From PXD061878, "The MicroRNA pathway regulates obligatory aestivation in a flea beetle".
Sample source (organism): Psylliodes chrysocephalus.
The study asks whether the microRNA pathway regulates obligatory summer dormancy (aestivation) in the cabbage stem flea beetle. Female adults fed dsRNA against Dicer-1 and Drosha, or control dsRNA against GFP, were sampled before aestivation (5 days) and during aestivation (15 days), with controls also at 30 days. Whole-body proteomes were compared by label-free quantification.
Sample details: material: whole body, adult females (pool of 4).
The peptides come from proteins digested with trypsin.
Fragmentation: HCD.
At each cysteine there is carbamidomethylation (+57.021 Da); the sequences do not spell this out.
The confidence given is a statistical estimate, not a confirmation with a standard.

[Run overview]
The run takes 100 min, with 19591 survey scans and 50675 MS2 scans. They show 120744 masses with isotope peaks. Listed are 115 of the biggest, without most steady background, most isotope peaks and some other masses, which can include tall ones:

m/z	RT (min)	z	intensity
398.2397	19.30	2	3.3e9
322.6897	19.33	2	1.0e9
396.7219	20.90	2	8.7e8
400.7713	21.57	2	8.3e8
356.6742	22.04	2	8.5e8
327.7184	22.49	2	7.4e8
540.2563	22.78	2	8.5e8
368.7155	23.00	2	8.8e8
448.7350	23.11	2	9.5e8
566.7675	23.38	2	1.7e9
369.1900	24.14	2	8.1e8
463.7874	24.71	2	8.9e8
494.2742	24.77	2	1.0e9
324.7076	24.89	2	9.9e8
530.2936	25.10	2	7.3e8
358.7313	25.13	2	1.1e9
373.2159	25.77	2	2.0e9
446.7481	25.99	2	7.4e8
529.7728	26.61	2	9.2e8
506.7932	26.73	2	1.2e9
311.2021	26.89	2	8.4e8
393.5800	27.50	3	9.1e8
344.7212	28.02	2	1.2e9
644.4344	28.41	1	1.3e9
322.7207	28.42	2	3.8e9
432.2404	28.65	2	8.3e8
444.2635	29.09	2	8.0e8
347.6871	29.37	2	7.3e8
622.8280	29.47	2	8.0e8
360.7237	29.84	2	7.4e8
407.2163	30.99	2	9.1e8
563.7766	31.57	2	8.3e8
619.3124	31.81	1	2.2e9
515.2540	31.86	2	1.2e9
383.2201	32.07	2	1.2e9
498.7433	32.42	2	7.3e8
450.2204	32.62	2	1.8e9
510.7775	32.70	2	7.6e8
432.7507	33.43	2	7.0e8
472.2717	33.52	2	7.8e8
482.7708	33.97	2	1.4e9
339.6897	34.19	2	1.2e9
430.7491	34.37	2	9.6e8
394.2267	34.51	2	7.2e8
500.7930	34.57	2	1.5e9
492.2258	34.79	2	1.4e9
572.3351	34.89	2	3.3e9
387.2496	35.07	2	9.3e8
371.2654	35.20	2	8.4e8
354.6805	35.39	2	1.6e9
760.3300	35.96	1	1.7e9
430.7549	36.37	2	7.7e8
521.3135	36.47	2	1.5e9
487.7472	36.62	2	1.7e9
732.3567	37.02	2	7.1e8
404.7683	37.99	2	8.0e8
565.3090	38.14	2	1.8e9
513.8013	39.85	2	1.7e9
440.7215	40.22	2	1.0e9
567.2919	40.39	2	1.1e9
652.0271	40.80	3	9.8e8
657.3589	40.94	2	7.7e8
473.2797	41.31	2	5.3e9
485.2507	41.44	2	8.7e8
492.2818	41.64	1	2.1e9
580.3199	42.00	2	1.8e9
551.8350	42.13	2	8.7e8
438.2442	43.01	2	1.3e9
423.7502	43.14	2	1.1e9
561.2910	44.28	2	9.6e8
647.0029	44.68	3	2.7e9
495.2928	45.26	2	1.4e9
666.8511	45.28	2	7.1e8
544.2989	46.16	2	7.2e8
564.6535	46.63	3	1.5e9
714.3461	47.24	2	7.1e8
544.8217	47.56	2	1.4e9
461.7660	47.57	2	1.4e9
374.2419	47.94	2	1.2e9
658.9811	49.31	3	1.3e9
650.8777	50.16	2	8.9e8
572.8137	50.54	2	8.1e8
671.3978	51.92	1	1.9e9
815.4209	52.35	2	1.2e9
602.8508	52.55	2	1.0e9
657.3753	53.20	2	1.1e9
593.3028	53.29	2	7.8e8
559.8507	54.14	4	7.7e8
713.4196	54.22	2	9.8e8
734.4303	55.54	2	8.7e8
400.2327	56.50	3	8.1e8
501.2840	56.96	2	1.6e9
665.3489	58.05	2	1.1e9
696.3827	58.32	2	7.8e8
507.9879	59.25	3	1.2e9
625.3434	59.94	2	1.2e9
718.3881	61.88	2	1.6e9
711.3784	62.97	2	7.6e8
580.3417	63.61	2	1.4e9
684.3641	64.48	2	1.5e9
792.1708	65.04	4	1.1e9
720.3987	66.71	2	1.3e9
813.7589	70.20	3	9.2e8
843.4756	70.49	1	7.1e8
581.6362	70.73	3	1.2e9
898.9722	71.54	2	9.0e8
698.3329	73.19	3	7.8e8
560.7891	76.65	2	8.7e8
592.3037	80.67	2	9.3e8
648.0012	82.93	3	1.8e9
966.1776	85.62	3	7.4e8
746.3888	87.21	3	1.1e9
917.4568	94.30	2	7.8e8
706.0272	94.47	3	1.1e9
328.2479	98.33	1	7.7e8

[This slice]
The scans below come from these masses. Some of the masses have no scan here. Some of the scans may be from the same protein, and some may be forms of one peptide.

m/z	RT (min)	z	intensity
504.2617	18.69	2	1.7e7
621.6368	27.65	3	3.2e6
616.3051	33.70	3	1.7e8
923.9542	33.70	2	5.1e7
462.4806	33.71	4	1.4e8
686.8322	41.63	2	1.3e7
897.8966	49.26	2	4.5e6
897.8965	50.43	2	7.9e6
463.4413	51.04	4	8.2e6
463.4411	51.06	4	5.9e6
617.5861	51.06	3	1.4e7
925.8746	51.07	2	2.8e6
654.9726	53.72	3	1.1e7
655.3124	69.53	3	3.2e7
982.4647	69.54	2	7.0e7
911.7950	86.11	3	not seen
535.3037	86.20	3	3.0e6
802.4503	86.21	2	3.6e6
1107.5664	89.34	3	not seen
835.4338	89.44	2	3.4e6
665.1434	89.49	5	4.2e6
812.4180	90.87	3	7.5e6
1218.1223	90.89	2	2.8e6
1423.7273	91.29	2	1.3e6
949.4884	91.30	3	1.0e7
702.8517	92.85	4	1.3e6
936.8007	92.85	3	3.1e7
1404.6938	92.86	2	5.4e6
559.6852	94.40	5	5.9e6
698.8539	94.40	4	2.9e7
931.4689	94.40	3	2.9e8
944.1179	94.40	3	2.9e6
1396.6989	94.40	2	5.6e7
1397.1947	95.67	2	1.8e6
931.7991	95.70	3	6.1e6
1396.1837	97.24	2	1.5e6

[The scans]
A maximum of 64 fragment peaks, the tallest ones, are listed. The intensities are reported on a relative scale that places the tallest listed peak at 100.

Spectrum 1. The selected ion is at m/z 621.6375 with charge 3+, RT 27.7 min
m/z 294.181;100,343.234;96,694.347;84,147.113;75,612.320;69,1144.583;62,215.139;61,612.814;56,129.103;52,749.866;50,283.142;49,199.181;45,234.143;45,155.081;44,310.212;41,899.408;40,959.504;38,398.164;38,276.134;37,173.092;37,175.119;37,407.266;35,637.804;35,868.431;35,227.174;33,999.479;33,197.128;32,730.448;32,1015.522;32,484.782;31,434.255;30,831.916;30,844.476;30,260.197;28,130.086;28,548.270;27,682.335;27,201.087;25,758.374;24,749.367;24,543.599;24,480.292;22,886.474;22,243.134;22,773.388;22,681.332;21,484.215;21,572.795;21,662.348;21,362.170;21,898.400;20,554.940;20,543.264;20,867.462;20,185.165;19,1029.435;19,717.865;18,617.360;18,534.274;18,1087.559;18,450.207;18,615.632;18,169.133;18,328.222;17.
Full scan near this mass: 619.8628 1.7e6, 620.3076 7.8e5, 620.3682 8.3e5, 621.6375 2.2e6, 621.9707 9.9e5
Peak assignments: 129.10 [y1-H2O]; 130.09 [y1-NH3]; 147.11 [y1]; 173.09 [a2]; 201.09 [b2]; 234.14 [y2]; 554.94 [y14+++]; 615.63 [p-H2O+++]; 637.80 [y11++]; 662.35 [y12-CH4SO++]; 694.35 [y12++]; 749.37 [y13-H2O++]; 749.87 [y13-NH3++]; 758.37 [y13++]; 831.92 [y14++]
Candidate: EAFQLM[+15.9949]DHDKDGIISK, 0.90
Source protein: EF-hand domain-containing protein (PSYICH_LOCUS14767, A0A9P0D530)

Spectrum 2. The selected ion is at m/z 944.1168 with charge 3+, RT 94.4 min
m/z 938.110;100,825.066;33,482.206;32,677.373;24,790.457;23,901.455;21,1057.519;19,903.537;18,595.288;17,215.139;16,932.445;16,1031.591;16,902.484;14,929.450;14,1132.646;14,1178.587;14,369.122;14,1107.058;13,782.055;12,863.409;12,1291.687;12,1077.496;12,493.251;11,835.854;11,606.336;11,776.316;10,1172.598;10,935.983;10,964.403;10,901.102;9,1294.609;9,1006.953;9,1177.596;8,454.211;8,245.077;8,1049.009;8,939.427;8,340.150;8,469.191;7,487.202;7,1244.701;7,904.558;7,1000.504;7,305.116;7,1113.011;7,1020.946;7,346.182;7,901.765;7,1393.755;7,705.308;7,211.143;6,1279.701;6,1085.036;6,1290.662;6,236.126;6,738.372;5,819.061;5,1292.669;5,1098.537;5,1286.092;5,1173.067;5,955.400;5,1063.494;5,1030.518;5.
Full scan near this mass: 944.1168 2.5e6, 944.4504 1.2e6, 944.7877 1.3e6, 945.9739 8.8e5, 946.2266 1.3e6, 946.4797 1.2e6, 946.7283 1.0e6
Peak assignments: 211.14 [internal-PI]; 215.14 [a2]; 245.08 [internal-DE]; 340.15 [b3-H2O]; 346.18 [y3]; 469.19 [b4-H2O]; 487.20 [b4]; 493.25 [y4]; 606.34 [y5]; 677.37 [y6]; 790.46 [y7]; 825.07 [y22+++]; 863.41 [y23+++]; 901.10 [y24+++]; 903.54 [y8]; 938.11 [p-H2O+++]; 1000.50 [y18++]; 1031.59 [y9]; 1049.01 [y19-NH3++]; 1057.52 [y19++]; 1098.54 [y20-NH3++]; 1107.06 [y20++]; 1132.65 [y10]; 1279.70 [y11]; 1286.09 [y23-NH3++]; 1294.61 [y23++]; 1393.76 [y12]
Candidate: ELDEMVNEATGPINFTQLLALFGNR plus a calcium ion in place of two protons (+37.947 Da), site not determined, 0.90
Source protein: EF-hand domain-containing protein (PSYICH_LOCUS14767, A0A9P0D530)

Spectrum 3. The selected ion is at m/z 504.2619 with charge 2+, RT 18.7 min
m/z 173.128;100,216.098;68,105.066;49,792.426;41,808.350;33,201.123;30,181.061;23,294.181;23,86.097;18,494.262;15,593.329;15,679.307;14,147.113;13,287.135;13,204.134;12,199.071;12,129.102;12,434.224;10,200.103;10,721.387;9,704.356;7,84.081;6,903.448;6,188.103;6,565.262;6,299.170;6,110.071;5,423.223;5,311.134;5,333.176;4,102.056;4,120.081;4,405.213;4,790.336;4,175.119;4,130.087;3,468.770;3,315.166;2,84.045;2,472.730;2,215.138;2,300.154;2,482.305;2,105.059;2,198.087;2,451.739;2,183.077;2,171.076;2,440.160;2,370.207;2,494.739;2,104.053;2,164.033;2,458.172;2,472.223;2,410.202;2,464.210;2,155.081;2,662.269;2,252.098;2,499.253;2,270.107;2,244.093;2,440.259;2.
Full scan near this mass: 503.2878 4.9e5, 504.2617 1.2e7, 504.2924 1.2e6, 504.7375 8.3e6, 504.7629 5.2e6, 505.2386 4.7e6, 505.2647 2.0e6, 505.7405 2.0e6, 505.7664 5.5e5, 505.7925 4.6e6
Peak assignments: 84.05 [imm(E-H2O)]; 84.08 [imm(K-NH3)]; 102.06 [imm(E)]; 120.08 [imm(F)]; 129.10 [y1-H2O]; 130.09 [y1-NH3]; 147.11 [y1]; 188.10 [a2]; 198.09 [b2-H2O]; 199.07 [b2-NH3]; 216.10 [b2]; 270.11 [b3-NH3]; 287.14 [b3]; 294.18 [y2]; 299.17 [internal-AQV]; 300.15 [internal-VAE]; 370.21 [internal-AQVA]; 405.21 [y3-H2O]; 423.22 [y3]; 451.74 [y8-H2O++]; 494.26 [y4]; 593.33 [y5]; 704.36 [y6-NH3]; 721.39 [y6]; 792.43 [y7]; 903.45 [y8-NH3]
Candidate: SQAQVAEFK, 0.99
Source protein: EF-hand domain-containing protein (PSYICH_LOCUS14767, A0A9P0D530)

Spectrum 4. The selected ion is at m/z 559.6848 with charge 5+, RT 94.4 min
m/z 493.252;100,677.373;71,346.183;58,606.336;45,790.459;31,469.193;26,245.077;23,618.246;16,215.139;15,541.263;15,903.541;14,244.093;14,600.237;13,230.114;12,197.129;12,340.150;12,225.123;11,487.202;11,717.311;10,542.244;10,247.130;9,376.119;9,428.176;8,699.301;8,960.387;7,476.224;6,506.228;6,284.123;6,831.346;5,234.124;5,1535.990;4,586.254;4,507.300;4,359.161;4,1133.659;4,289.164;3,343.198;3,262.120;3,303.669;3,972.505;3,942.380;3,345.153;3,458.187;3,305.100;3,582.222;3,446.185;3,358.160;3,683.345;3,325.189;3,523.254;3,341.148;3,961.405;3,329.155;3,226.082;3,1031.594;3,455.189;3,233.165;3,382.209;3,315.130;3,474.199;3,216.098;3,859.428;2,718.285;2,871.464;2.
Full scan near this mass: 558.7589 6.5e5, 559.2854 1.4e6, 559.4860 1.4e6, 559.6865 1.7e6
Peak assignments: 215.14 [a2]; 216.10 [internal-NE-CO]; 225.12 [b2-H2O]; 226.08 [internal-NE-H2O]; 230.11 [internal-TQ]; 234.12 [internal-NF-CO]; 244.09 [internal-NE]; 245.08 [internal-DE]; 247.13 [y4++]; 262.12 [internal-NF]; 289.16 [y2]; 303.67 [y5++]; 315.13 [internal-NEA]; 325.19 [internal-PIN]; 329.16 [y3-NH3]; 340.15 [b3-H2O]; 343.20 [internal-TQL]; 346.18 [y3]; 358.16 [b3]; 376.12 [internal-DEM]; 382.21 [internal-GPIN]; 469.19 [b4-H2O]; 474.20 [internal-EMVN]; 476.22 [y4-NH3]; 487.20 [b4]; 493.25 [y4]; 600.24 [b5-H2O]; 606.34 [y5]; 618.25 [b5]; 677.37 [y6]; 699.30 [b6-H2O]; 717.31 [b6]; 790.46 [y7]; 831.35 [b7]; 903.54 [y8]; 942.38 [b8-H2O]; 960.39 [b8]; 972.51 [y18-H2O++]; 1031.59 [y9]
Candidate: ELDEMVNEATGPINFTQLLALFGNR via the M+2 peak, 0.95
Source protein: EF-hand domain-containing protein (PSYICH_LOCUS14767, A0A9P0D530)

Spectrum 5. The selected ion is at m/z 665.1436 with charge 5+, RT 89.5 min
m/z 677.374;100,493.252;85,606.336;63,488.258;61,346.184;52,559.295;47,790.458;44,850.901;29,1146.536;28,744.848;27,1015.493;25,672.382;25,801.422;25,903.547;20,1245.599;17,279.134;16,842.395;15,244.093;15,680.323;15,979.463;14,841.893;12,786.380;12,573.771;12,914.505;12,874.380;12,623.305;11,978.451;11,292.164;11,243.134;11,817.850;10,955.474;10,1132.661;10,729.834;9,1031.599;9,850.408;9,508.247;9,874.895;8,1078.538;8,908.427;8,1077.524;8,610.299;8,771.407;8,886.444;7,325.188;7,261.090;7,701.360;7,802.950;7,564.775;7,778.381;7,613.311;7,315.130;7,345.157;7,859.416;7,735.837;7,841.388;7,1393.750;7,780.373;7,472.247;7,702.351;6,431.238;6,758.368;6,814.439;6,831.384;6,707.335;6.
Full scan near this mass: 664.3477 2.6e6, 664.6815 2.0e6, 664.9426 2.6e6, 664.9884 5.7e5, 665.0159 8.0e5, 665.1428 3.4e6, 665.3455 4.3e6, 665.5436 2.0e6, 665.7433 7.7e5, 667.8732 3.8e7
Peak assignments: 243.13 [internal-EL]; 244.09 [internal-NE]; 261.09 [internal-EM]; 315.13 [internal-NEA]; 325.19 [internal-PIN]; 345.16 [internal-MVN]; 346.18 [y3]; 493.25 [y4]; 508.25 [b9++]; 573.77 [b10++]; 606.34 [y5]; 623.31 [b11++]; 677.37 [y6]; 680.32 [b12++]; 701.36 [internal-PINFTQ]; 735.84 [b13-H2O++]; 744.85 [b13++]; 780.37 [b14++]; 790.46 [y7]; 886.44 [b8]; 903.55 [y8]; 1015.49 [b9]; 1031.60 [y9]; 1146.54 [b10]; 1245.60 [b11]; 1393.75 [y12]
Candidate: LASEKELDEMVNEATGPINFTQLLALFGNR via the M+1 peak, 0.98
Source protein: EF-hand domain-containing protein (PSYICH_LOCUS14767, A0A9P0D530)

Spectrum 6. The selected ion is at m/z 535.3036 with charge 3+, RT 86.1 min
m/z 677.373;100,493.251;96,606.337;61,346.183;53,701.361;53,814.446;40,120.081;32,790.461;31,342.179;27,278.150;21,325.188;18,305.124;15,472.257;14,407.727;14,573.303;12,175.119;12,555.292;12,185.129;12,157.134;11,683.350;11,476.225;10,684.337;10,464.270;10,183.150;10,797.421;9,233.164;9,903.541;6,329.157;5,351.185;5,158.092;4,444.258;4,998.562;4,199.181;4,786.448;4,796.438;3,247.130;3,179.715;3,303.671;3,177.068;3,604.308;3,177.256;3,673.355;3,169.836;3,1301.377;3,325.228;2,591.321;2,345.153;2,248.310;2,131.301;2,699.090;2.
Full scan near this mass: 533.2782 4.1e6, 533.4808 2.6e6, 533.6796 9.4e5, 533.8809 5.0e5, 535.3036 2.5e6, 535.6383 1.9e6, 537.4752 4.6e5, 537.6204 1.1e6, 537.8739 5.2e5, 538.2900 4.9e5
Compared with scan 2, the neutral mass is about 1226.44 Da lighter. The peaks in common include that scan's y3, y4, y5, y6, y7 and y8.
Peak assignments: 120.08 [imm(F)]; 157.13 [internal-LA-CO]; 158.09 [y1-NH3]; 175.12 [y1]; 183.15 [a2]; 185.13 [internal-LA]; 247.13 [y4++]; 303.67 [y5++]; 325.19 [b3]; 329.16 [y3-NH3]; 346.18 [y3]; 444.26 [a4]; 472.26 [b4]; 476.23 [y4-NH3]; 493.25 [y4]; 555.29 [b5-H2O]; 573.30 [b5]; 606.34 [y5]; 677.37 [y6]; 683.35 [b6-H2O]; 684.34 [b6-NH3]; 701.36 [b6]; 786.45 [a7]; 790.46 [y7]; 796.44 [b7-H2O]; 797.42 [b7-NH3]; 814.45 [b7]; 903.54 [y8]; 998.56 [b9]
Candidate: PINFTQLLALFGNR, 0.99
Source protein: EF-hand domain-containing protein (PSYICH_LOCUS14767, A0A9P0D530)

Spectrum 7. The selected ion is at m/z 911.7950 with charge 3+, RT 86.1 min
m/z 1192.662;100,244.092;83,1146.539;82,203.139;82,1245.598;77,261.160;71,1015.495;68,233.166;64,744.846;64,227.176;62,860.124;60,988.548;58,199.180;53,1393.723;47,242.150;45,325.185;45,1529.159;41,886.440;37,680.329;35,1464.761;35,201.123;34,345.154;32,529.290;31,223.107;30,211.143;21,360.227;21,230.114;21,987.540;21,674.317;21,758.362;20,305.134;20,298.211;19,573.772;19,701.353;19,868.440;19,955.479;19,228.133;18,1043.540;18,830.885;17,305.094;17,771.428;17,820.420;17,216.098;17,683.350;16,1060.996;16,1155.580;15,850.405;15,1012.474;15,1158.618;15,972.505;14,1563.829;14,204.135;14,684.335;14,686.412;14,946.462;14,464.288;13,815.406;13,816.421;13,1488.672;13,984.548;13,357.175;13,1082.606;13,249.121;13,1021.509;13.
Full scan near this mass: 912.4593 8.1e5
Peak assignments: 203.14 [y2]; 230.11 [internal-ATG]; 298.21 [y3-H2O]; 325.19 [internal-PIN]; 529.29 [b5]; 573.77 [b10++]; 680.33 [b12++]; 744.85 [b13++]; 771.43 [b7]; 830.89 [b15++]; 850.41 [b16-H2O++]; 868.44 [b8-H2O]; 886.44 [b8]; 955.48 [b18-H2O++]; 1012.47 [b19-H2O++]; 1015.50 [b9]; 1021.51 [b19++]; 1146.54 [b10]; 1245.60 [b11]; 1488.67 [b13]
Candidate: LASEKELDEMVNEATGPINFTQLLA, 0.90
Source protein: EF-hand domain-containing protein (PSYICH_LOCUS14767, A0A9P0D530)

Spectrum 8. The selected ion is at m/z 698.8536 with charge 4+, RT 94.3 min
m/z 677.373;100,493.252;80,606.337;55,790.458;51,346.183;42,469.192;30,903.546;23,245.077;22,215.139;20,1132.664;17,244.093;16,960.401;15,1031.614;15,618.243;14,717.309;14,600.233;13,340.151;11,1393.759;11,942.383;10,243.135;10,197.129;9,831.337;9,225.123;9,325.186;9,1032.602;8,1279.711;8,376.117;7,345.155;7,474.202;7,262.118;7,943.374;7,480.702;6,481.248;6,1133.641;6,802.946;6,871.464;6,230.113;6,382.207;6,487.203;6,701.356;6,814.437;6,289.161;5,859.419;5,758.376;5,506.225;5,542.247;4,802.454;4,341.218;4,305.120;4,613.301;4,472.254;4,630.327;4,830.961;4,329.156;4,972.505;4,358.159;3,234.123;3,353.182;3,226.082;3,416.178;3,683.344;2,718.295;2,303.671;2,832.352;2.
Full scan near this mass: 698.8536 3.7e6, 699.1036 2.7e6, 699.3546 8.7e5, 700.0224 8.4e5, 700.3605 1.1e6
Relative to scan 2, this peptide measures about 37.94 Da lighter. The peaks in common include that scan's y5, y6, y7, y8, y9, y10, y11 and y12.
Peak assignments: 215.14 [a2]; 225.12 [b2-H2O]; 226.08 [internal-NE-H2O]; 230.11 [internal-TQ]; 234.12 [internal-NF-CO]; 243.14 [b2]; 244.09 [internal-NE]; 245.08 [internal-DE]; 262.12 [internal-NF]; 289.16 [y2]; 303.67 [y5++]; 325.19 [internal-PIN]; 329.16 [y3-NH3]; 340.15 [b3-H2O]; 346.18 [y3]; 358.16 [b3]; 376.12 [internal-DEM]; 382.21 [internal-GPIN]; 416.18 [internal-NEAT]; 469.19 [b4-H2O]; 472.25 [internal-PINF]; 474.20 [internal-EMVN]; 487.20 [b4]; 493.25 [y4]; 600.23 [b5-H2O]; 606.34 [y5]; 618.24 [b5]; 677.37 [y6]; 717.31 [b6]; 790.46 [y7]; 802.45 [y14++]; 830.96 [y15++]; 903.55 [y8]; 942.38 [b8-H2O]; 943.37 [b8-NH3]; 960.40 [b8]; 972.51 [y18-H2O++]; 1031.61 [y9]; 1132.66 [y10]; 1279.71 [y11]; 1393.76 [y12]
Candidate: ELDEMVNEATGPINFTQLLALFGNR, 0.99
Source protein: EF-hand domain-containing protein (PSYICH_LOCUS14767, A0A9P0D530)

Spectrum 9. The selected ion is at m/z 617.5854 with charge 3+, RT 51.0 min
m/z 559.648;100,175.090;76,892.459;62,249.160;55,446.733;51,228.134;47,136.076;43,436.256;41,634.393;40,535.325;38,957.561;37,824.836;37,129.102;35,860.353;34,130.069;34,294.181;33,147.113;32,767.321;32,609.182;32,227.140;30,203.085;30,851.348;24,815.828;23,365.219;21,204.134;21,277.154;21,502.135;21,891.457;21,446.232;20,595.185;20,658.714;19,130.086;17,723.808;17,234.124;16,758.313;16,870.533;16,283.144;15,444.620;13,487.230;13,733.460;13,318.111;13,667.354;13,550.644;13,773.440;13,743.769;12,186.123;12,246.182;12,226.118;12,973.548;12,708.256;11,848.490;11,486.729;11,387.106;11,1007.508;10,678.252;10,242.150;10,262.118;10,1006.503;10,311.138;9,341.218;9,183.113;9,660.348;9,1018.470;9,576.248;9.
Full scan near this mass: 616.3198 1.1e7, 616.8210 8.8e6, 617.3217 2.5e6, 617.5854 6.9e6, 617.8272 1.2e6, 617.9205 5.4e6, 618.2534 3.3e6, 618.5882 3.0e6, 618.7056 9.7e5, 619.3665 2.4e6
Peak assignments: 129.10 [y1-H2O]; 130.09 [y1-NH3]; 147.11 [y1]; 175.09 [a2]; 183.11 [y3++]; 203.09 [b2]; 242.15 [internal-VAA]; 277.15 [y2-NH3]; 294.18 [y2]; 318.11 [b3]; 341.22 [internal-VVAA]; 365.22 [y3]; 436.26 [y4]; 535.33 [y5]; 634.39 [y6]; 723.81 [y14++]; 733.46 [y7]; 758.31 [y15-H2O++]; 767.32 [y15++]; 815.83 [y16-H2O++]; 824.84 [y16++]; 848.49 [y8]; 851.35 [y17-H2O++]; 860.35 [y17++]
Candidate: MADSGGTDDDDVVVAAFK and a calcium ion in place of two protons (+37.947 Da), position not fixed by the fragments, 0.90
Source protein: EF-hand domain-containing protein (PSYICH_LOCUS14767, A0A9P0D530)

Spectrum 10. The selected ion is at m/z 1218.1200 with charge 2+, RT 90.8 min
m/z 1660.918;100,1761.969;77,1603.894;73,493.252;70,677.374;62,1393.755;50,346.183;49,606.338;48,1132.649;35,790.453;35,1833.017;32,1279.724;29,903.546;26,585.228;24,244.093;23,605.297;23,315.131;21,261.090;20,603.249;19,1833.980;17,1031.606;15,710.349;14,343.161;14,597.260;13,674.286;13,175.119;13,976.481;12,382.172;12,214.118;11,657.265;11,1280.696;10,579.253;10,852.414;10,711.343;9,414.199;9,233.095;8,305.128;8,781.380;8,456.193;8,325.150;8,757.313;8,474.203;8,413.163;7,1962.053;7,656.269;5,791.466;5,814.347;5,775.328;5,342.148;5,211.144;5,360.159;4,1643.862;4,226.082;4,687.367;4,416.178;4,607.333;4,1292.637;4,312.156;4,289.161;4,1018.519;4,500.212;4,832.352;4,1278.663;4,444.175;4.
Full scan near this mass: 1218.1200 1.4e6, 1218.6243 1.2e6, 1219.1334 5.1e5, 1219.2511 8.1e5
Compared with scan 8, this peptide measures about 357.16 Da lighter. Shared peaks include scan 8's y5, y6, y7, y8, y9, y10, y11 and y12. Moved by the same mass: that scan's b5 to 261.09 (b2 here), b6 to 360.16 (b3 here), b8 to 603.25 (b5 here).
Peak assignments: 175.12 [y1]; 211.14 [internal-PI]; 214.12 [internal-VN]; 226.08 [internal-NE-H2O]; 233.10 [a2]; 244.09 [internal-NE]; 261.09 [b2]; 289.16 [y2]; 315.13 [internal-NEA]; 325.15 [internal-VNE-H2O]; 342.15 [b3-H2O]; 343.16 [internal-VNE]; 346.18 [y3]; 360.16 [b3]; 414.20 [internal-VNEA]; 416.18 [internal-NEAT]; 456.19 [b4-H2O]; 474.20 [b4]; 493.25 [y4]; 585.23 [b5-H2O]; 603.25 [b5]; 606.34 [y5]; 656.27 [b6-H2O]; 657.27 [b6-NH3]; 674.29 [b6]; 677.37 [y6]; 757.31 [b7-H2O]; 775.33 [b7]; 790.45 [y7]; 814.35 [b8-H2O]; 832.35 [b8]; 903.55 [y8]; 1031.61 [y9]; 1132.65 [y10]; 1279.72 [y11]; 1393.76 [y12]; 1603.89 [y14]; 1660.92 [y15]; 1761.97 [y16]; 1833.02 [y17]; 1962.05 [y18]
Candidate: EMVNEATGPINFTQLLALFGNR, 0.99
Source protein: EF-hand domain-containing protein (PSYICH_LOCUS14767, A0A9P0D530)

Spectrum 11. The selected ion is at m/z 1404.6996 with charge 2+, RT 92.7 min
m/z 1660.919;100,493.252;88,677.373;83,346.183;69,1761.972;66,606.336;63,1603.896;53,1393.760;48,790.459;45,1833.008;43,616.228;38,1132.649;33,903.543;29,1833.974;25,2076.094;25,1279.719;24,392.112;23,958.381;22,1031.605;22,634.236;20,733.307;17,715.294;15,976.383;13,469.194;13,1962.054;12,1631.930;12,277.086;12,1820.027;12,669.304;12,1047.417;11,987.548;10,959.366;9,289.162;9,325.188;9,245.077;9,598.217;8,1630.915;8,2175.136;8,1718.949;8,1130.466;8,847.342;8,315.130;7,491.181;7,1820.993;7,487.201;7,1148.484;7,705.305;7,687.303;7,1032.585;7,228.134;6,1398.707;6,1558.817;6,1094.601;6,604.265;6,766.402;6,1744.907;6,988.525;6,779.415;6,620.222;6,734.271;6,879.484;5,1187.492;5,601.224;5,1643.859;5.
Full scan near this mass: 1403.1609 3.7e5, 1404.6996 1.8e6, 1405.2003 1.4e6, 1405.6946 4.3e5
Relative to scan 8, this peptide measures about 16.00 Da heavier. The peaks in common include that scan's y5, y6, y7, y8, y9, y10, y11 and y12. Shifted by that mass: that scan's b5 to 634.24, b6 to 733.31, b8 to 976.38.
Peak assignments: 228.13 [internal-IN]; 245.08 [internal-DE]; 277.09 [internal-EM[+15.9949]]; 289.16 [y2]; 315.13 [internal-NEA]; 325.19 [internal-PIN]; 346.18 [y3]; 392.11 [internal-DEM[+15.9949]]; 469.19 [b4-H2O]; 487.20 [b4]; 491.18 [internal-DEM[+15.9949]V]; 493.25 [y4]; 606.34 [y5]; 616.23 [b5-H2O]; 634.24 [b5]; 677.37 [y6]; 715.29 [b6-H2O]; 733.31 [b6]; 790.46 [y7]; 847.34 [b7]; 903.54 [y8]; 958.38 [b8-H2O]; 959.37 [b8-NH3]; 976.38 [b8]; 1031.61 [y9]; 1130.47 [b10-H2O]; 1132.65 [y10]; 1148.48 [b10]; 1187.49 [b11-H2O]; 1279.72 [y11]; 1393.76 [y12]; 1603.90 [y14]; 1660.92 [y15]; 1761.97 [y16]; 1833.01 [y17]; 1962.05 [y18]; 2076.09 [y19]; 2175.14 [y20]
Candidate: ELDEM[+15.9949]VNEATGPINFTQLLALFGNR, 0.99
Source protein: EF-hand domain-containing protein (PSYICH_LOCUS14767, A0A9P0D530)

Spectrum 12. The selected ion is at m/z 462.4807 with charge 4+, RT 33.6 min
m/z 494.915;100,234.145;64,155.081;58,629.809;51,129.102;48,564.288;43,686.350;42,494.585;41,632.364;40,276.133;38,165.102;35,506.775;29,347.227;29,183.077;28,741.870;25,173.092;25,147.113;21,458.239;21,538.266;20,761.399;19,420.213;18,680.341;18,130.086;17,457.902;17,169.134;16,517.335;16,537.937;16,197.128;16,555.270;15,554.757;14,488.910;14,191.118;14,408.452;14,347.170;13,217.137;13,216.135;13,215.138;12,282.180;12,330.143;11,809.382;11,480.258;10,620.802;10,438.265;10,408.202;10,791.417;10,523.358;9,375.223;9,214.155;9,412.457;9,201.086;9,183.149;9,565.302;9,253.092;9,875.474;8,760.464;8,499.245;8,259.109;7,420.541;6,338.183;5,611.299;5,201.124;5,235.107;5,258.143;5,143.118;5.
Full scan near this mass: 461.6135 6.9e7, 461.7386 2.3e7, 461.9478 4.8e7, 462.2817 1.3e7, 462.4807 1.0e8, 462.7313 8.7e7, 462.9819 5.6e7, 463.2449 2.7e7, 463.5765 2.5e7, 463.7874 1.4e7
Compared with scan 1, this peptide measures about 16.00 Da lighter. The peaks in common include that scan's b2, y1 and y2. Moved by the same mass, divided by the ion's charge: that scan's y11++ to 629.81, y12++ to 686.35.
Peak assignments: 129.10 [y1-H2O]; 130.09 [y1-NH3]; 147.11 [y1]; 173.09 [a2]; 183.08 [b2-H2O]; 201.09 [b2]; 201.12 [internal-IS]; 216.14 [y2-H2O]; 234.15 [y2]; 253.09 [internal-DH]; 276.13 [internal-FQ]; 330.14 [b3-H2O]; 338.18 [y9+++]; 347.17 [internal-AFQ]; 347.23 [y3]; 420.21 [y11+++]; 457.90 [y12+++]; 458.24 [y12+++ isotope]; 506.78 [y9++]; 517.34 [y5]; 564.29 [y10++]; 620.80 [y11-H2O++]; 629.81 [y11++]; 632.36 [y6]; 686.35 [y12++]; 741.87 [y13-NH3++]; 760.46 [y7]; 875.47 [y8]
Candidate: EAFQLMDHDKDGIISK, 0.99
Source protein: EF-hand domain-containing protein (PSYICH_LOCUS14767, A0A9P0D530)

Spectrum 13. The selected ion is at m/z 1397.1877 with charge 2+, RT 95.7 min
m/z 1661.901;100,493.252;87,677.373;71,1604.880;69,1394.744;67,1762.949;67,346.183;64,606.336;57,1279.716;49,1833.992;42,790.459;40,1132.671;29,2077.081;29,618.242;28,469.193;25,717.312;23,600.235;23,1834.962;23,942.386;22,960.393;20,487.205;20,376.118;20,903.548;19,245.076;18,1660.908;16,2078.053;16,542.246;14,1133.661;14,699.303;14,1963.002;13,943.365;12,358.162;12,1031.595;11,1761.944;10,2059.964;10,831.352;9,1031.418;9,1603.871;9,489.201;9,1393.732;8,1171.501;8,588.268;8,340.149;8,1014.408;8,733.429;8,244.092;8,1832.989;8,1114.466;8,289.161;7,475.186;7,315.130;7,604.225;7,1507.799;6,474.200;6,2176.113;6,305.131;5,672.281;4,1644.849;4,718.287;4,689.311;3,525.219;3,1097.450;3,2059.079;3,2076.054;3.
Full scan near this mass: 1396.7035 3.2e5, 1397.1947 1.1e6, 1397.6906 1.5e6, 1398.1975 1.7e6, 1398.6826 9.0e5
Compared with scan 8, this peptide measures about 0.98 Da heavier. Shared peaks include that scan's y3, y4, y5, y6, y7, y8, y9 and y11. Shifted by that mass: that scan's y12 to 1394.74.
Peak assignments: 244.09 [internal-NE]; 245.08 [internal-DE]; 289.16 [y2]; 315.13 [internal-NEA]; 340.15 [b3-H2O]; 346.18 [y3]; 358.16 [b3]; 376.12 [internal-DEM]; 469.19 [b4-H2O]; 474.20 [internal-EMVN]; 475.19 [internal-DEMV]; 487.21 [b4]; 489.20 [internal-LDEM]; 493.25 [y4]; 600.24 [b5-H2O]; 606.34 [y5]; 618.24 [b5]; 677.37 [y6]; 699.30 [b6-H2O]; 717.31 [b6]; 790.46 [y7]; 831.35 [b7]; 903.55 [y8]; 942.39 [b8-H2O]; 943.37 [b8-NH3]; 960.39 [b8]; 1014.41 [b9-NH3]; 1031.42 [b9]; 1031.60 [y9]; 1114.47 [b10-H2O]; 1171.50 [b11-H2O]; 1279.72 [y11]; 1394.74 [y12]; 1507.80 [y13]; 1604.88 [y14]; 1644.85 [y15-NH3]; 1661.90 [y15]; 1762.95 [y16]; 1833.99 [y17]; 1963.00 [y18]; 2059.08 [y19-H2O]; 2077.08 [y19]; 2176.11 [y20]
Candidate: ELDEMVNEATGPIN[+0.9840]FTQLLALFGNR, 0.99
Source protein: EF-hand domain-containing protein (PSYICH_LOCUS14767, A0A9P0D530)

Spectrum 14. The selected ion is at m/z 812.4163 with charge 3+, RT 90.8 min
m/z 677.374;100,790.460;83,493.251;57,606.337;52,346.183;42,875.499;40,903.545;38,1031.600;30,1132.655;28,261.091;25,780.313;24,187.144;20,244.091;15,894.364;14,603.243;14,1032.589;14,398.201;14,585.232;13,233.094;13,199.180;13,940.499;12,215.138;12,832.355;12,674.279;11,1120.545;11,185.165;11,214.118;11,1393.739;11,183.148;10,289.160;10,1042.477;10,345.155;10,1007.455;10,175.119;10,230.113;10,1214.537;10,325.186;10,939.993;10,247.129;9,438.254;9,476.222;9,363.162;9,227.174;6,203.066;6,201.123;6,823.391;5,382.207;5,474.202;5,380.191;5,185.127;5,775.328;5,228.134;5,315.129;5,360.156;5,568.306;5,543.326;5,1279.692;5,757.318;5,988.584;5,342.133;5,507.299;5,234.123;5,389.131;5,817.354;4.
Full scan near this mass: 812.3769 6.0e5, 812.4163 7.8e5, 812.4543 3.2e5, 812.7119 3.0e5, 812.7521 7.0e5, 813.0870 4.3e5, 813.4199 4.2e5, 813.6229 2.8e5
Same neutral mass as scan 10, in a different charge state and at about the same time. Shared peaks include that scan's y4, y5, y6, y7, y8, y9, y10 and y12.
Peak assignments: 175.12 [y1]; 185.13 [internal-LA]; 199.18 [internal-LL-CO]; 214.12 [internal-VN]; 227.17 [internal-LL]; 228.13 [internal-IN]; 230.11 [internal-TQ]; 233.09 [a2]; 244.09 [internal-NE]; 247.13 [y4++]; 261.09 [b2]; 289.16 [y2]; 315.13 [internal-NEA]; 325.19 [internal-PIN]; 346.18 [y3]; 360.16 [b3]; 382.21 [internal-GPIN]; 474.20 [b4]; 476.22 [y4-NH3]; 493.25 [y4]; 585.23 [b5-H2O]; 603.24 [b5]; 606.34 [y5]; 674.28 [b6]; 677.37 [y6]; 757.32 [b7-H2O]; 775.33 [b7]; 790.46 [y7]; 832.36 [b8]; 903.55 [y8]; 1031.60 [y9]; 1042.48 [b10]; 1132.66 [y10]; 1279.69 [y11]; 1393.74 [y12]
Candidate: EMVNEATGPINFTQLLALFGNR, 0.99
Source protein: EF-hand domain-containing protein (PSYICH_LOCUS14767, A0A9P0D530)

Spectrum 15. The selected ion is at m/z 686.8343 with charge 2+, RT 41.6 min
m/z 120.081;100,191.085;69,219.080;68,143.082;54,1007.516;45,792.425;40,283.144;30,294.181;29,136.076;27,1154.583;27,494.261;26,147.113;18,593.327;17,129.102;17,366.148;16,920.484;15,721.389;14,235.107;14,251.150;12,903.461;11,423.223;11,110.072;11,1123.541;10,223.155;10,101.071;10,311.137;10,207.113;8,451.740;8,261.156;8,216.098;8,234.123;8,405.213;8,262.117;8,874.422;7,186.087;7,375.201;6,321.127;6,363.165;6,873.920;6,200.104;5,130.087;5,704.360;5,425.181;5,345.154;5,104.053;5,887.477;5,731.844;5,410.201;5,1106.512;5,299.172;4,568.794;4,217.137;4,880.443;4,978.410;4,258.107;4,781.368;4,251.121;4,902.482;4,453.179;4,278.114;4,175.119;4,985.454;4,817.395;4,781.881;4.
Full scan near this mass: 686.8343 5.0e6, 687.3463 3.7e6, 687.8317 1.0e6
Compared with scan 3, the neutral mass is about 365.14 Da heavier. Shared peaks include that scan's y1, y2, y3, y4, y5, y6 and y7.
Peak assignments: 101.07 [imm(Q)]; 104.05 [imm(M)]; 120.08 [imm(F)]; 129.10 [y1-H2O]; 130.09 [y1-NH3]; 147.11 [y1]; 191.09 [a2]; 200.10 [internal-QA]; 207.11 [internal-FS-CO]; 216.10 [internal-SQ]; 219.08 [b2]; 235.11 [internal-FS]; 294.18 [y2]; 299.17 [internal-AQV]; 345.15 [internal-FSQ-H2O]; 363.17 [internal-FSQ]; 366.15 [b3]; 405.21 [y3-H2O]; 423.22 [y3]; 451.74 [y8-H2O++]; 453.18 [b4]; 494.26 [y4]; 568.79 [y10-H2O++]; 593.33 [y5]; 704.36 [y6-NH3]; 721.39 [y6]; 792.43 [y7]; 903.46 [y8-NH3]; 920.48 [y8]; 1007.52 [y9]; 1154.58 [y10]
Candidate: SMFSQAQVAEFK, 0.99
Source protein: EF-hand domain-containing protein (PSYICH_LOCUS14767, A0A9P0D530)

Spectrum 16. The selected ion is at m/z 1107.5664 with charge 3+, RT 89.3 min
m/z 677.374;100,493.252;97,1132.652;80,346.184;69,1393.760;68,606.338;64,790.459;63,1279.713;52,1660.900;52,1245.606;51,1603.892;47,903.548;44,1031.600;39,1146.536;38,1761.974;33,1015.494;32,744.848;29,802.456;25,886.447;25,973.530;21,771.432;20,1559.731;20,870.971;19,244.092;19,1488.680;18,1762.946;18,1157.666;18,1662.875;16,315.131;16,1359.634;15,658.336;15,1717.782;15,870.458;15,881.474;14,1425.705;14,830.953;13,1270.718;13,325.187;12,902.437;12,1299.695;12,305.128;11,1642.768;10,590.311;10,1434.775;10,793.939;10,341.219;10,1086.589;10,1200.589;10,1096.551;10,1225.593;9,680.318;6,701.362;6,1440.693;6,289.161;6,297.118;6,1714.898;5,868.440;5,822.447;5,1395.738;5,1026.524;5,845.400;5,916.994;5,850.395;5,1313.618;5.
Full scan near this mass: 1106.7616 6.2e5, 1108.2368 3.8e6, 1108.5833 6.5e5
Relative to scan 8, the neutral mass is about 528.29 Da heavier. Shared peaks include that scan's y7, y8, y9, y10, y11, y12, y14++ and y15++. Moved by the same mass: scan 8's b2 to 771.43 (b7 here), b3 to 886.45 (b8 here), b4 to 1015.49 (b9 here), b5 to 1146.54 (b10 here), b6 to 1245.61 (b11 here).
Peak assignments: 244.09 [internal-NE]; 289.16 [y2]; 297.12 [internal-NEA-H2O]; 315.13 [internal-NEA]; 325.19 [internal-PIN]; 346.18 [y3]; 493.25 [y4]; 606.34 [y5]; 658.34 [b6]; 677.37 [y6]; 680.32 [b12++]; 701.36 [internal-PINFTQ]; 744.85 [b13++]; 771.43 [b7]; 790.46 [y7]; 793.94 [y14-NH3++]; 802.46 [y14++]; 822.45 [y15-NH3++]; 830.95 [y15++]; 850.40 [b16-H2O++]; 868.44 [b8-H2O]; 881.47 [y16++]; 886.45 [b8]; 903.55 [y8]; 916.99 [y17++]; 1015.49 [b9]; 1031.60 [y9]; 1132.65 [y10]; 1146.54 [b10]; 1200.59 [b22-H2O++]; 1245.61 [b11]; 1279.71 [y11]; 1359.63 [b12]; 1393.76 [y12]; 1488.68 [b13]; 1559.73 [b14]; 1603.89 [y14]; 1642.77 [b15-H2O]; 1660.90 [y15]; 1717.78 [b16]; 1761.97 [y16]
Candidate: LASEKELDEMVNEATGPINFTQLLALFGNR, 0.99
Source protein: EF-hand domain-containing protein (PSYICH_LOCUS14767, A0A9P0D530)

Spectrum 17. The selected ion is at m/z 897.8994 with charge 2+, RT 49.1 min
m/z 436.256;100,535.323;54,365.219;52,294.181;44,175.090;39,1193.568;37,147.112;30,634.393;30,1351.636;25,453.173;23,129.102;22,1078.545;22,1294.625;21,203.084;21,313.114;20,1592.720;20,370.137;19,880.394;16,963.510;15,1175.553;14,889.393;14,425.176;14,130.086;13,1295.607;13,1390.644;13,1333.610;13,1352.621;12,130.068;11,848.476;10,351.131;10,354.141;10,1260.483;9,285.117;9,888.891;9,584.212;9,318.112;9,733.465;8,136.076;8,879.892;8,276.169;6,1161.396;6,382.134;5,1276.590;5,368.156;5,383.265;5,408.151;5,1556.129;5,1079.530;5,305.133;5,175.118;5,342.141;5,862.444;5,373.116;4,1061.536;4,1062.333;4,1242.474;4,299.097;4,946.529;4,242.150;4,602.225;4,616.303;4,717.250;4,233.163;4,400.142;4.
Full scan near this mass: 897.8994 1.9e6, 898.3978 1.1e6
Peak assignments: none made
Candidate: not identified

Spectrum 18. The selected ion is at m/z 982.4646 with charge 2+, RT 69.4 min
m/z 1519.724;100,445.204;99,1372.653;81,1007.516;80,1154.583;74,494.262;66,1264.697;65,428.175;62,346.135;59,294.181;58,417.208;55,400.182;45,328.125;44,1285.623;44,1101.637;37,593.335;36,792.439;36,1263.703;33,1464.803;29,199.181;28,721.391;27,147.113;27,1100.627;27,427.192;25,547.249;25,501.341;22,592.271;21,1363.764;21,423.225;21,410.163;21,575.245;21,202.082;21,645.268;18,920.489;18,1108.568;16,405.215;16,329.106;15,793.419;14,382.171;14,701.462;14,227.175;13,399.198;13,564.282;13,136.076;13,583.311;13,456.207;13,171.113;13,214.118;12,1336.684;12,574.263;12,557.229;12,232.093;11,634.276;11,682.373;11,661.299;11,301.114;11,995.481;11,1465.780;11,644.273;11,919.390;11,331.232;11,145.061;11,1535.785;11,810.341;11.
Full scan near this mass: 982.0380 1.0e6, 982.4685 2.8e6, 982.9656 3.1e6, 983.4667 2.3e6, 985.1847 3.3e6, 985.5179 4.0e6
Against scan 15, the neutral mass is about 591.26 Da heavier. The peaks in common include scan 15's y2, y3, y4, y5, y6, y8, y9 and y10. Shifted by that mass: scan 15's b2 to 810.34 (b8 here).
Peak assignments: 145.06 [b2]; 147.11 [y1]; 171.11 [internal-VA]; 202.08 [internal-SN]; 214.12 [internal-NV]; 232.09 [b3]; 294.18 [y2]; 328.13 [b4-H2O]; 329.11 [b4-NH3]; 346.14 [b4]; 405.22 [y3-H2O]; 417.21 [a5]; 423.23 [y3]; 427.19 [b5-H2O]; 428.18 [b5-NH3]; 445.20 [b5]; 494.26 [y4]; 564.28 [a6]; 574.26 [b6-H2O]; 575.25 [b6-NH3]; 592.27 [b6]; 593.34 [y5]; 661.30 [b7-H2O]; 721.39 [y6]; 810.34 [b8]; 920.49 [y8]; 1007.52 [y9]; 1154.58 [y10]; 1285.62 [y11]; 1372.65 [y12]; 1519.72 [y13]
Candidate: SGSNVFSMFSQAQVAEFK, 0.99
Source protein: EF-hand domain-containing protein (PSYICH_LOCUS14767, A0A9P0D530)

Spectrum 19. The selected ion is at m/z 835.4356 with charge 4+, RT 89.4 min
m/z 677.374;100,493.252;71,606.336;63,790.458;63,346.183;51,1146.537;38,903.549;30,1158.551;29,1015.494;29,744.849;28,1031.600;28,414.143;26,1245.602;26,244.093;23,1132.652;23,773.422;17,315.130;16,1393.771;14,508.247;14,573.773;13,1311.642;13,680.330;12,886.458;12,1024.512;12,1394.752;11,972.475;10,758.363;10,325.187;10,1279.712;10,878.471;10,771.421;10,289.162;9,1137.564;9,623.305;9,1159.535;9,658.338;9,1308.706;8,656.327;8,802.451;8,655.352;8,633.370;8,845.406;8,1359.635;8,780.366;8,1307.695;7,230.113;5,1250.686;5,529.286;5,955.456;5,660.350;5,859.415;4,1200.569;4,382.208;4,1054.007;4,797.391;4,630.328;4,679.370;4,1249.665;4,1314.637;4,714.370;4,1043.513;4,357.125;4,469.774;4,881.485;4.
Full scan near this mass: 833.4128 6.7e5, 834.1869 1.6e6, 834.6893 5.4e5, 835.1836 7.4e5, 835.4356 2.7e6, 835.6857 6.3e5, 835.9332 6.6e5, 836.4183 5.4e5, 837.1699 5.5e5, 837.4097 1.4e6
Peak assignments: 230.11 [internal-TQ]; 244.09 [internal-NE]; 289.16 [y2]; 315.13 [internal-NEA]; 346.18 [y3]; 493.25 [y4]; 508.25 [b9++]; 573.77 [b10++]; 606.34 [y5]; 623.31 [b11++]; 658.34 [b6]; 660.35 [y6-NH3]; 677.37 [y6]; 680.33 [b12++]; 744.85 [b13++]; 771.42 [b7]; 773.42 [y7-NH3]; 780.37 [b14++]; 790.46 [y7]; 859.42 [b16++]; 886.46 [b8]; 903.55 [y8]; 972.48 [b18++]; 1015.49 [b9]; 1031.60 [y9]; 1132.65 [y10]; 1146.54 [b10]; 1245.60 [b11]; 1279.71 [y11]; 1359.64 [b12]; 1393.77 [y12]
Candidate: LASEKELDEMVNEATGP[+15.9949]INFTQLLALFGNR via the M+2 peak, 0.90
Source protein: EF-hand domain-containing protein (PSYICH_LOCUS14767, A0A9P0D530)

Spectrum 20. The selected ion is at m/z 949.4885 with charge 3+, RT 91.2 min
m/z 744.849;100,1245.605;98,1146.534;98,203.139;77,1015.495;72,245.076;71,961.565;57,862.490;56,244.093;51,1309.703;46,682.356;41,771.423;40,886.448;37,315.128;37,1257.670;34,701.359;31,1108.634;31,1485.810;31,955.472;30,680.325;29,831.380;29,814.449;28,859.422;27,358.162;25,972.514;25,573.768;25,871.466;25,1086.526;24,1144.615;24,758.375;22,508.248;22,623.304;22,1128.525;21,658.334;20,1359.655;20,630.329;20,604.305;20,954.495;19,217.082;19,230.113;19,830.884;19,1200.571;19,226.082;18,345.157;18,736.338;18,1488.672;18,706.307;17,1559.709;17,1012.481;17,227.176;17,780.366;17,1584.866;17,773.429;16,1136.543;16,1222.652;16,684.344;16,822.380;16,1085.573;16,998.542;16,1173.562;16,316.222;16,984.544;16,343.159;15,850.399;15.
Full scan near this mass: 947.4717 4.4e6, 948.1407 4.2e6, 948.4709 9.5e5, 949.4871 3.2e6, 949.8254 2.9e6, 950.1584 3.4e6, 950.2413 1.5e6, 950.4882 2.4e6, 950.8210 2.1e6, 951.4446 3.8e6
Against scan 7, this peptide measures about 113.08 Da heavier. The peaks in common include that scan's b9, b10, b10++, b11, b12++, b13, b13++ and b15++. Shifted by that mass: scan 7's y2 to 316.22 (y3 here).
Peak assignments: 203.14 [y2]; 217.08 [internal-SE]; 226.08 [internal-NE-H2O]; 227.18 [internal-LL]; 230.11 [internal-TQ]; 244.09 [internal-NE]; 245.08 [internal-DE]; 315.13 [internal-NEA]; 316.22 [y3]; 343.16 [internal-VNE]; 345.16 [internal-MVN]; 358.16 [internal-ELD]; 508.25 [b9++]; 573.77 [b10++]; 623.30 [b11++]; 658.33 [b6]; 680.33 [b12++]; 701.36 [internal-PINFTQ]; 736.34 [b13-NH3++]; 744.85 [b13++]; 771.42 [b7]; 780.37 [b14++]; 822.38 [b15-NH3++]; 830.88 [b15++]; 831.38 [b15++ isotope]; 850.40 [b16-H2O++]; 886.45 [b8]; 955.47 [b18-H2O++]; 1012.48 [b19-H2O++]; 1015.50 [b9]; 1086.53 [b20-NH3++]; 1128.53 [b10-H2O]; 1136.54 [b21-H2O++]; 1146.53 [b10]; 1200.57 [b22-H2O++]; 1245.61 [b11]; 1359.66 [b12]; 1488.67 [b13]; 1559.71 [b14]
Candidate: LASEKELDEMVNEATGPINFTQLLAL, 0.90
Source protein: EF-hand domain-containing protein (PSYICH_LOCUS14767, A0A9P0D530)

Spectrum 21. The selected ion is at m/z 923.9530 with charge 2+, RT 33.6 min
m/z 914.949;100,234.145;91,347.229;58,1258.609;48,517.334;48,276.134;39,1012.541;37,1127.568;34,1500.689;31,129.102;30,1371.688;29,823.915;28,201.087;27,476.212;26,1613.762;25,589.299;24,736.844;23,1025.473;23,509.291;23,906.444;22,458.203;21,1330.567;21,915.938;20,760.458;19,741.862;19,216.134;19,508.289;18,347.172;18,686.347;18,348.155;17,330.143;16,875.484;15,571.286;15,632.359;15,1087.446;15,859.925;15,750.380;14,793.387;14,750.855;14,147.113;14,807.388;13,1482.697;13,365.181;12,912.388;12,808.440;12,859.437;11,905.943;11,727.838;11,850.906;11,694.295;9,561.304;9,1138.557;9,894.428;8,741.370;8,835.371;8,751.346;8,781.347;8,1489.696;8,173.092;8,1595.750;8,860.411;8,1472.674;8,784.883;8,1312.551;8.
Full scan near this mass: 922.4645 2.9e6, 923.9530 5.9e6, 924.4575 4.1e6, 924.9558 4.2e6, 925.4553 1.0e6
Same neutral mass as scan 12, in a different charge state and at about the same time. The peaks in common include that scan's y1, y2, y3, y5, y6, y7, y8 and y12++.
Peak assignments: 129.10 [y1-H2O]; 147.11 [y1]; 173.09 [a2]; 201.09 [b2]; 216.13 [y2-H2O]; 234.15 [y2]; 276.13 [internal-FQ]; 330.14 [b3-H2O]; 347.17 [internal-AFQ]; 347.23 [y3]; 348.16 [b3]; 458.20 [b4-H2O]; 476.21 [b4]; 517.33 [y5]; 561.30 [a5]; 571.29 [b5-H2O]; 589.30 [b5]; 632.36 [y6]; 686.35 [y12++]; 694.30 [b12++]; 741.37 [y13-H2O++]; 741.86 [y13-NH3++]; 750.38 [y13++]; 750.86 [b13++]; 760.46 [y7]; 807.39 [b14++]; 823.92 [y14++]; 835.37 [b7]; 850.91 [b15++]; 859.44 [y15++]; 875.48 [y8]; 914.95 [p-H2O++]; 1012.54 [y9]; 1087.45 [b9]; 1127.57 [y10]; 1258.61 [y11]; 1312.55 [b11-H2O]; 1330.57 [b11]; 1371.69 [y12]; 1500.69 [b13]; 1595.75 [b14-H2O]; 1613.76 [b14]
Candidate: EAFQLMDHDKDGIISK, 0.99
Source protein: EF-hand domain-containing protein (PSYICH_LOCUS14767, A0A9P0D530)

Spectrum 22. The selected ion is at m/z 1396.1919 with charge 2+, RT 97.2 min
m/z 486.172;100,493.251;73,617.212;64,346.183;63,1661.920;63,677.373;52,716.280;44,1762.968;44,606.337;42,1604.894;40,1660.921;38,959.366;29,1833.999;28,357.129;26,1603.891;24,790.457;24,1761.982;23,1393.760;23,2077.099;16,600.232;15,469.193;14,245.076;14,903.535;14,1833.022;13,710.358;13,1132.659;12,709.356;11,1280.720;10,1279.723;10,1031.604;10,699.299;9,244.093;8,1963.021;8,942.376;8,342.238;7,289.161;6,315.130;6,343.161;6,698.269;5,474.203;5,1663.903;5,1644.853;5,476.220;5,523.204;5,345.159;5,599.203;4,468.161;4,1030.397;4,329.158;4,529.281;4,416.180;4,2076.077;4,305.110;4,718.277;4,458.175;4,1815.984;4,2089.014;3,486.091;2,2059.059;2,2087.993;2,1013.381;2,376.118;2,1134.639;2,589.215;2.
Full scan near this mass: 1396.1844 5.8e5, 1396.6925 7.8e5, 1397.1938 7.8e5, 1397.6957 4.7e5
Peak assignments: none made
Candidate: no confident match

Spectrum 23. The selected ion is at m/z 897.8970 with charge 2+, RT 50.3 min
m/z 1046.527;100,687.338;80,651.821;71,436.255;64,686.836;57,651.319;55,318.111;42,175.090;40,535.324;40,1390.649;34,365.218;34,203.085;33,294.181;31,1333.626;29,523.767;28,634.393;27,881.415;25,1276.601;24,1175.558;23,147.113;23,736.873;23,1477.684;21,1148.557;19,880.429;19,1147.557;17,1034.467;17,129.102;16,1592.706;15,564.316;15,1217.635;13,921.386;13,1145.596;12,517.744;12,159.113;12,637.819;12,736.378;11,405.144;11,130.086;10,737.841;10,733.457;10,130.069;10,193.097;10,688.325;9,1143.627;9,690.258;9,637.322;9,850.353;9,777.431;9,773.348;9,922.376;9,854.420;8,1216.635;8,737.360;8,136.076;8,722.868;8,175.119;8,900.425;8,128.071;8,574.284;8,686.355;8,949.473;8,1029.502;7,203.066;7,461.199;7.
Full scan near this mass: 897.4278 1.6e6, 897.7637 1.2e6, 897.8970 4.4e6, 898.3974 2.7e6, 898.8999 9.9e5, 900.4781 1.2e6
Peak assignments: 129.10 [y1-H2O]; 130.09 [y1-NH3]; 147.11 [y1]; 175.09 [a2]; 203.07 [internal-DS]; 203.09 [b2]; 294.18 [y2]; 318.11 [b3]; 365.22 [y3]; 405.14 [b4]; 436.26 [y4]; 535.32 [y5]; 634.39 [y6]; 733.46 [y7]; 1175.56 [y11]; 1276.60 [y12]; 1333.63 [y13]; 1390.65 [y14]; 1477.68 [y15]; 1592.71 [y16]
Candidate: MADSGGTD[-18.0106]DDDVVVAAFK, 0.20; else MADSGGTDD[-18.0106]DDVVVAAFK, 0.20; else MADSGGTDDD[-18.0106]DVVVAAFK, 0.20; else MADSGGTDDDD[-18.0106]VVVAAFK, 0.20
Source protein: EF-hand domain-containing protein (PSYICH_LOCUS14767, A0A9P0D530)

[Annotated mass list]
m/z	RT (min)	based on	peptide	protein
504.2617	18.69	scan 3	SQAQVAEFK	EF-hand domain-containing protein (A0A9P0D530)
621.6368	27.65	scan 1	EAFQLM[+15.9949]DHDKDGIISK	EF-hand domain-containing protein (A0A9P0D530)
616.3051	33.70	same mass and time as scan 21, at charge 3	EAFQLMDHDKDGIISK	EF-hand domain-containing protein (A0A9P0D530)
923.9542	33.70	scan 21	EAFQLMDHDKDGIISK	EF-hand domain-containing protein (A0A9P0D530)
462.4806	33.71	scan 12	EAFQLMDHDKDGIISK	EF-hand domain-containing protein (A0A9P0D530)
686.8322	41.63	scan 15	SMFSQAQVAEFK	EF-hand domain-containing protein (A0A9P0D530)
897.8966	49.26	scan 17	no label	-
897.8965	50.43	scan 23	MADSGGTD[-18.0106]DDDVVVAAFK (site uncertain)	EF-hand domain-containing protein (A0A9P0D530)
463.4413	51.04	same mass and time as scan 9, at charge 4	MADSGGTDDDDVVVAAFK + a calcium ion in place of two protons (+37.947 Da) (site open)	EF-hand domain-containing protein (A0A9P0D530)
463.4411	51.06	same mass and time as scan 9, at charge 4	MADSGGTDDDDVVVAAFK + a calcium ion in place of two protons (+37.947 Da) (site open)	EF-hand domain-containing protein (A0A9P0D530)
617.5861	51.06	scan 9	MADSGGTDDDDVVVAAFK with a calcium ion in place of two protons (+37.947 Da) (unlocalised)	EF-hand domain-containing protein (A0A9P0D530)
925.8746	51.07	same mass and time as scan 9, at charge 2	MADSGGTDDDDVVVAAFK with a calcium ion in place of two protons (+37.947 Da); the site is not settled	EF-hand domain-containing protein (A0A9P0D530)
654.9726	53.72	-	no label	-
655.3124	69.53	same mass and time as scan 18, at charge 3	SGSNVFSMFSQAQVAEFK	EF-hand domain-containing protein (A0A9P0D530)
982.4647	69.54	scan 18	SGSNVFSMFSQAQVAEFK	EF-hand domain-containing protein (A0A9P0D530)
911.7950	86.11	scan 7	LASEKELDEMVNEATGPINFTQLLA	EF-hand domain-containing protein (A0A9P0D530)
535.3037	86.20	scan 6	PINFTQLLALFGNR	EF-hand domain-containing protein (A0A9P0D530)
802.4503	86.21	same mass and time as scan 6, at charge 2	PINFTQLLALFGNR	EF-hand domain-containing protein (A0A9P0D530)
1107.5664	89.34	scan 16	LASEKELDEMVNEATGPINFTQLLALFGNR	EF-hand domain-containing protein (A0A9P0D530)
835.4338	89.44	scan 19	LASEKELDEMVNEATGP[+15.9949]INFTQLLALFGNR via the M+2 peak	EF-hand domain-containing protein (A0A9P0D530)
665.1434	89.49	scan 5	LASEKELDEMVNEATGPINFTQLLALFGNR via the M+1 peak	EF-hand domain-containing protein (A0A9P0D530)
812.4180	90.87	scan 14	EMVNEATGPINFTQLLALFGNR	EF-hand domain-containing protein (A0A9P0D530)
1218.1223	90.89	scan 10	EMVNEATGPINFTQLLALFGNR	EF-hand domain-containing protein (A0A9P0D530)
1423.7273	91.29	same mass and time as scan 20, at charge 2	LASEKELDEMVNEATGPINFTQLLAL	EF-hand domain-containing protein (A0A9P0D530)
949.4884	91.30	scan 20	LASEKELDEMVNEATGPINFTQLLAL	EF-hand domain-containing protein (A0A9P0D530)
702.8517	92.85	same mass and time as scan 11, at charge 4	ELDEM[+15.9949]VNEATGPINFTQLLALFGNR	EF-hand domain-containing protein (A0A9P0D530)
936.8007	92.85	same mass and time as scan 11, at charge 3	ELDEM[+15.9949]VNEATGPINFTQLLALFGNR	EF-hand domain-containing protein (A0A9P0D530)
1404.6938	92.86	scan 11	ELDEM[+15.9949]VNEATGPINFTQLLALFGNR	EF-hand domain-containing protein (A0A9P0D530)
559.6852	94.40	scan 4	ELDEMVNEATGPINFTQLLALFGNR via the M+2 peak	EF-hand domain-containing protein (A0A9P0D530)
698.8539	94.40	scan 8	ELDEMVNEATGPINFTQLLALFGNR	EF-hand domain-containing protein (A0A9P0D530)
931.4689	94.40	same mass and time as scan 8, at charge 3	ELDEMVNEATGPINFTQLLALFGNR	EF-hand domain-containing protein (A0A9P0D530)
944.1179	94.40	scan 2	ELDEMVNEATGPINFTQLLALFGNR with a calcium ion in place of two protons (+37.947 Da); the site is not settled	EF-hand domain-containing protein (A0A9P0D530)
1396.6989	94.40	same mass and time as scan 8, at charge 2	ELDEMVNEATGPINFTQLLALFGNR	EF-hand domain-containing protein (A0A9P0D530)
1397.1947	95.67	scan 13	ELDEMVNEATGPIN[+0.9840]FTQLLALFGNR	EF-hand domain-containing protein (A0A9P0D530)
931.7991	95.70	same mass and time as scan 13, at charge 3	ELDEMVNEATGPIN[+0.9840]FTQLLALFGNR	EF-hand domain-containing protein (A0A9P0D530)
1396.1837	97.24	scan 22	no label	-

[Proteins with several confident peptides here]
- Scans 1, 2, 3, 4, 5, 6, 7, 8, 9, 10, 11, 12, 13, 14, 15, 16, 18, 19, 20, 21 and 23: 11 peptides of EF-hand domain-containing protein (PSYICH_LOCUS14767, A0A9P0D530). These scans cover residues 41-74 and 87-134 of its 198 residues.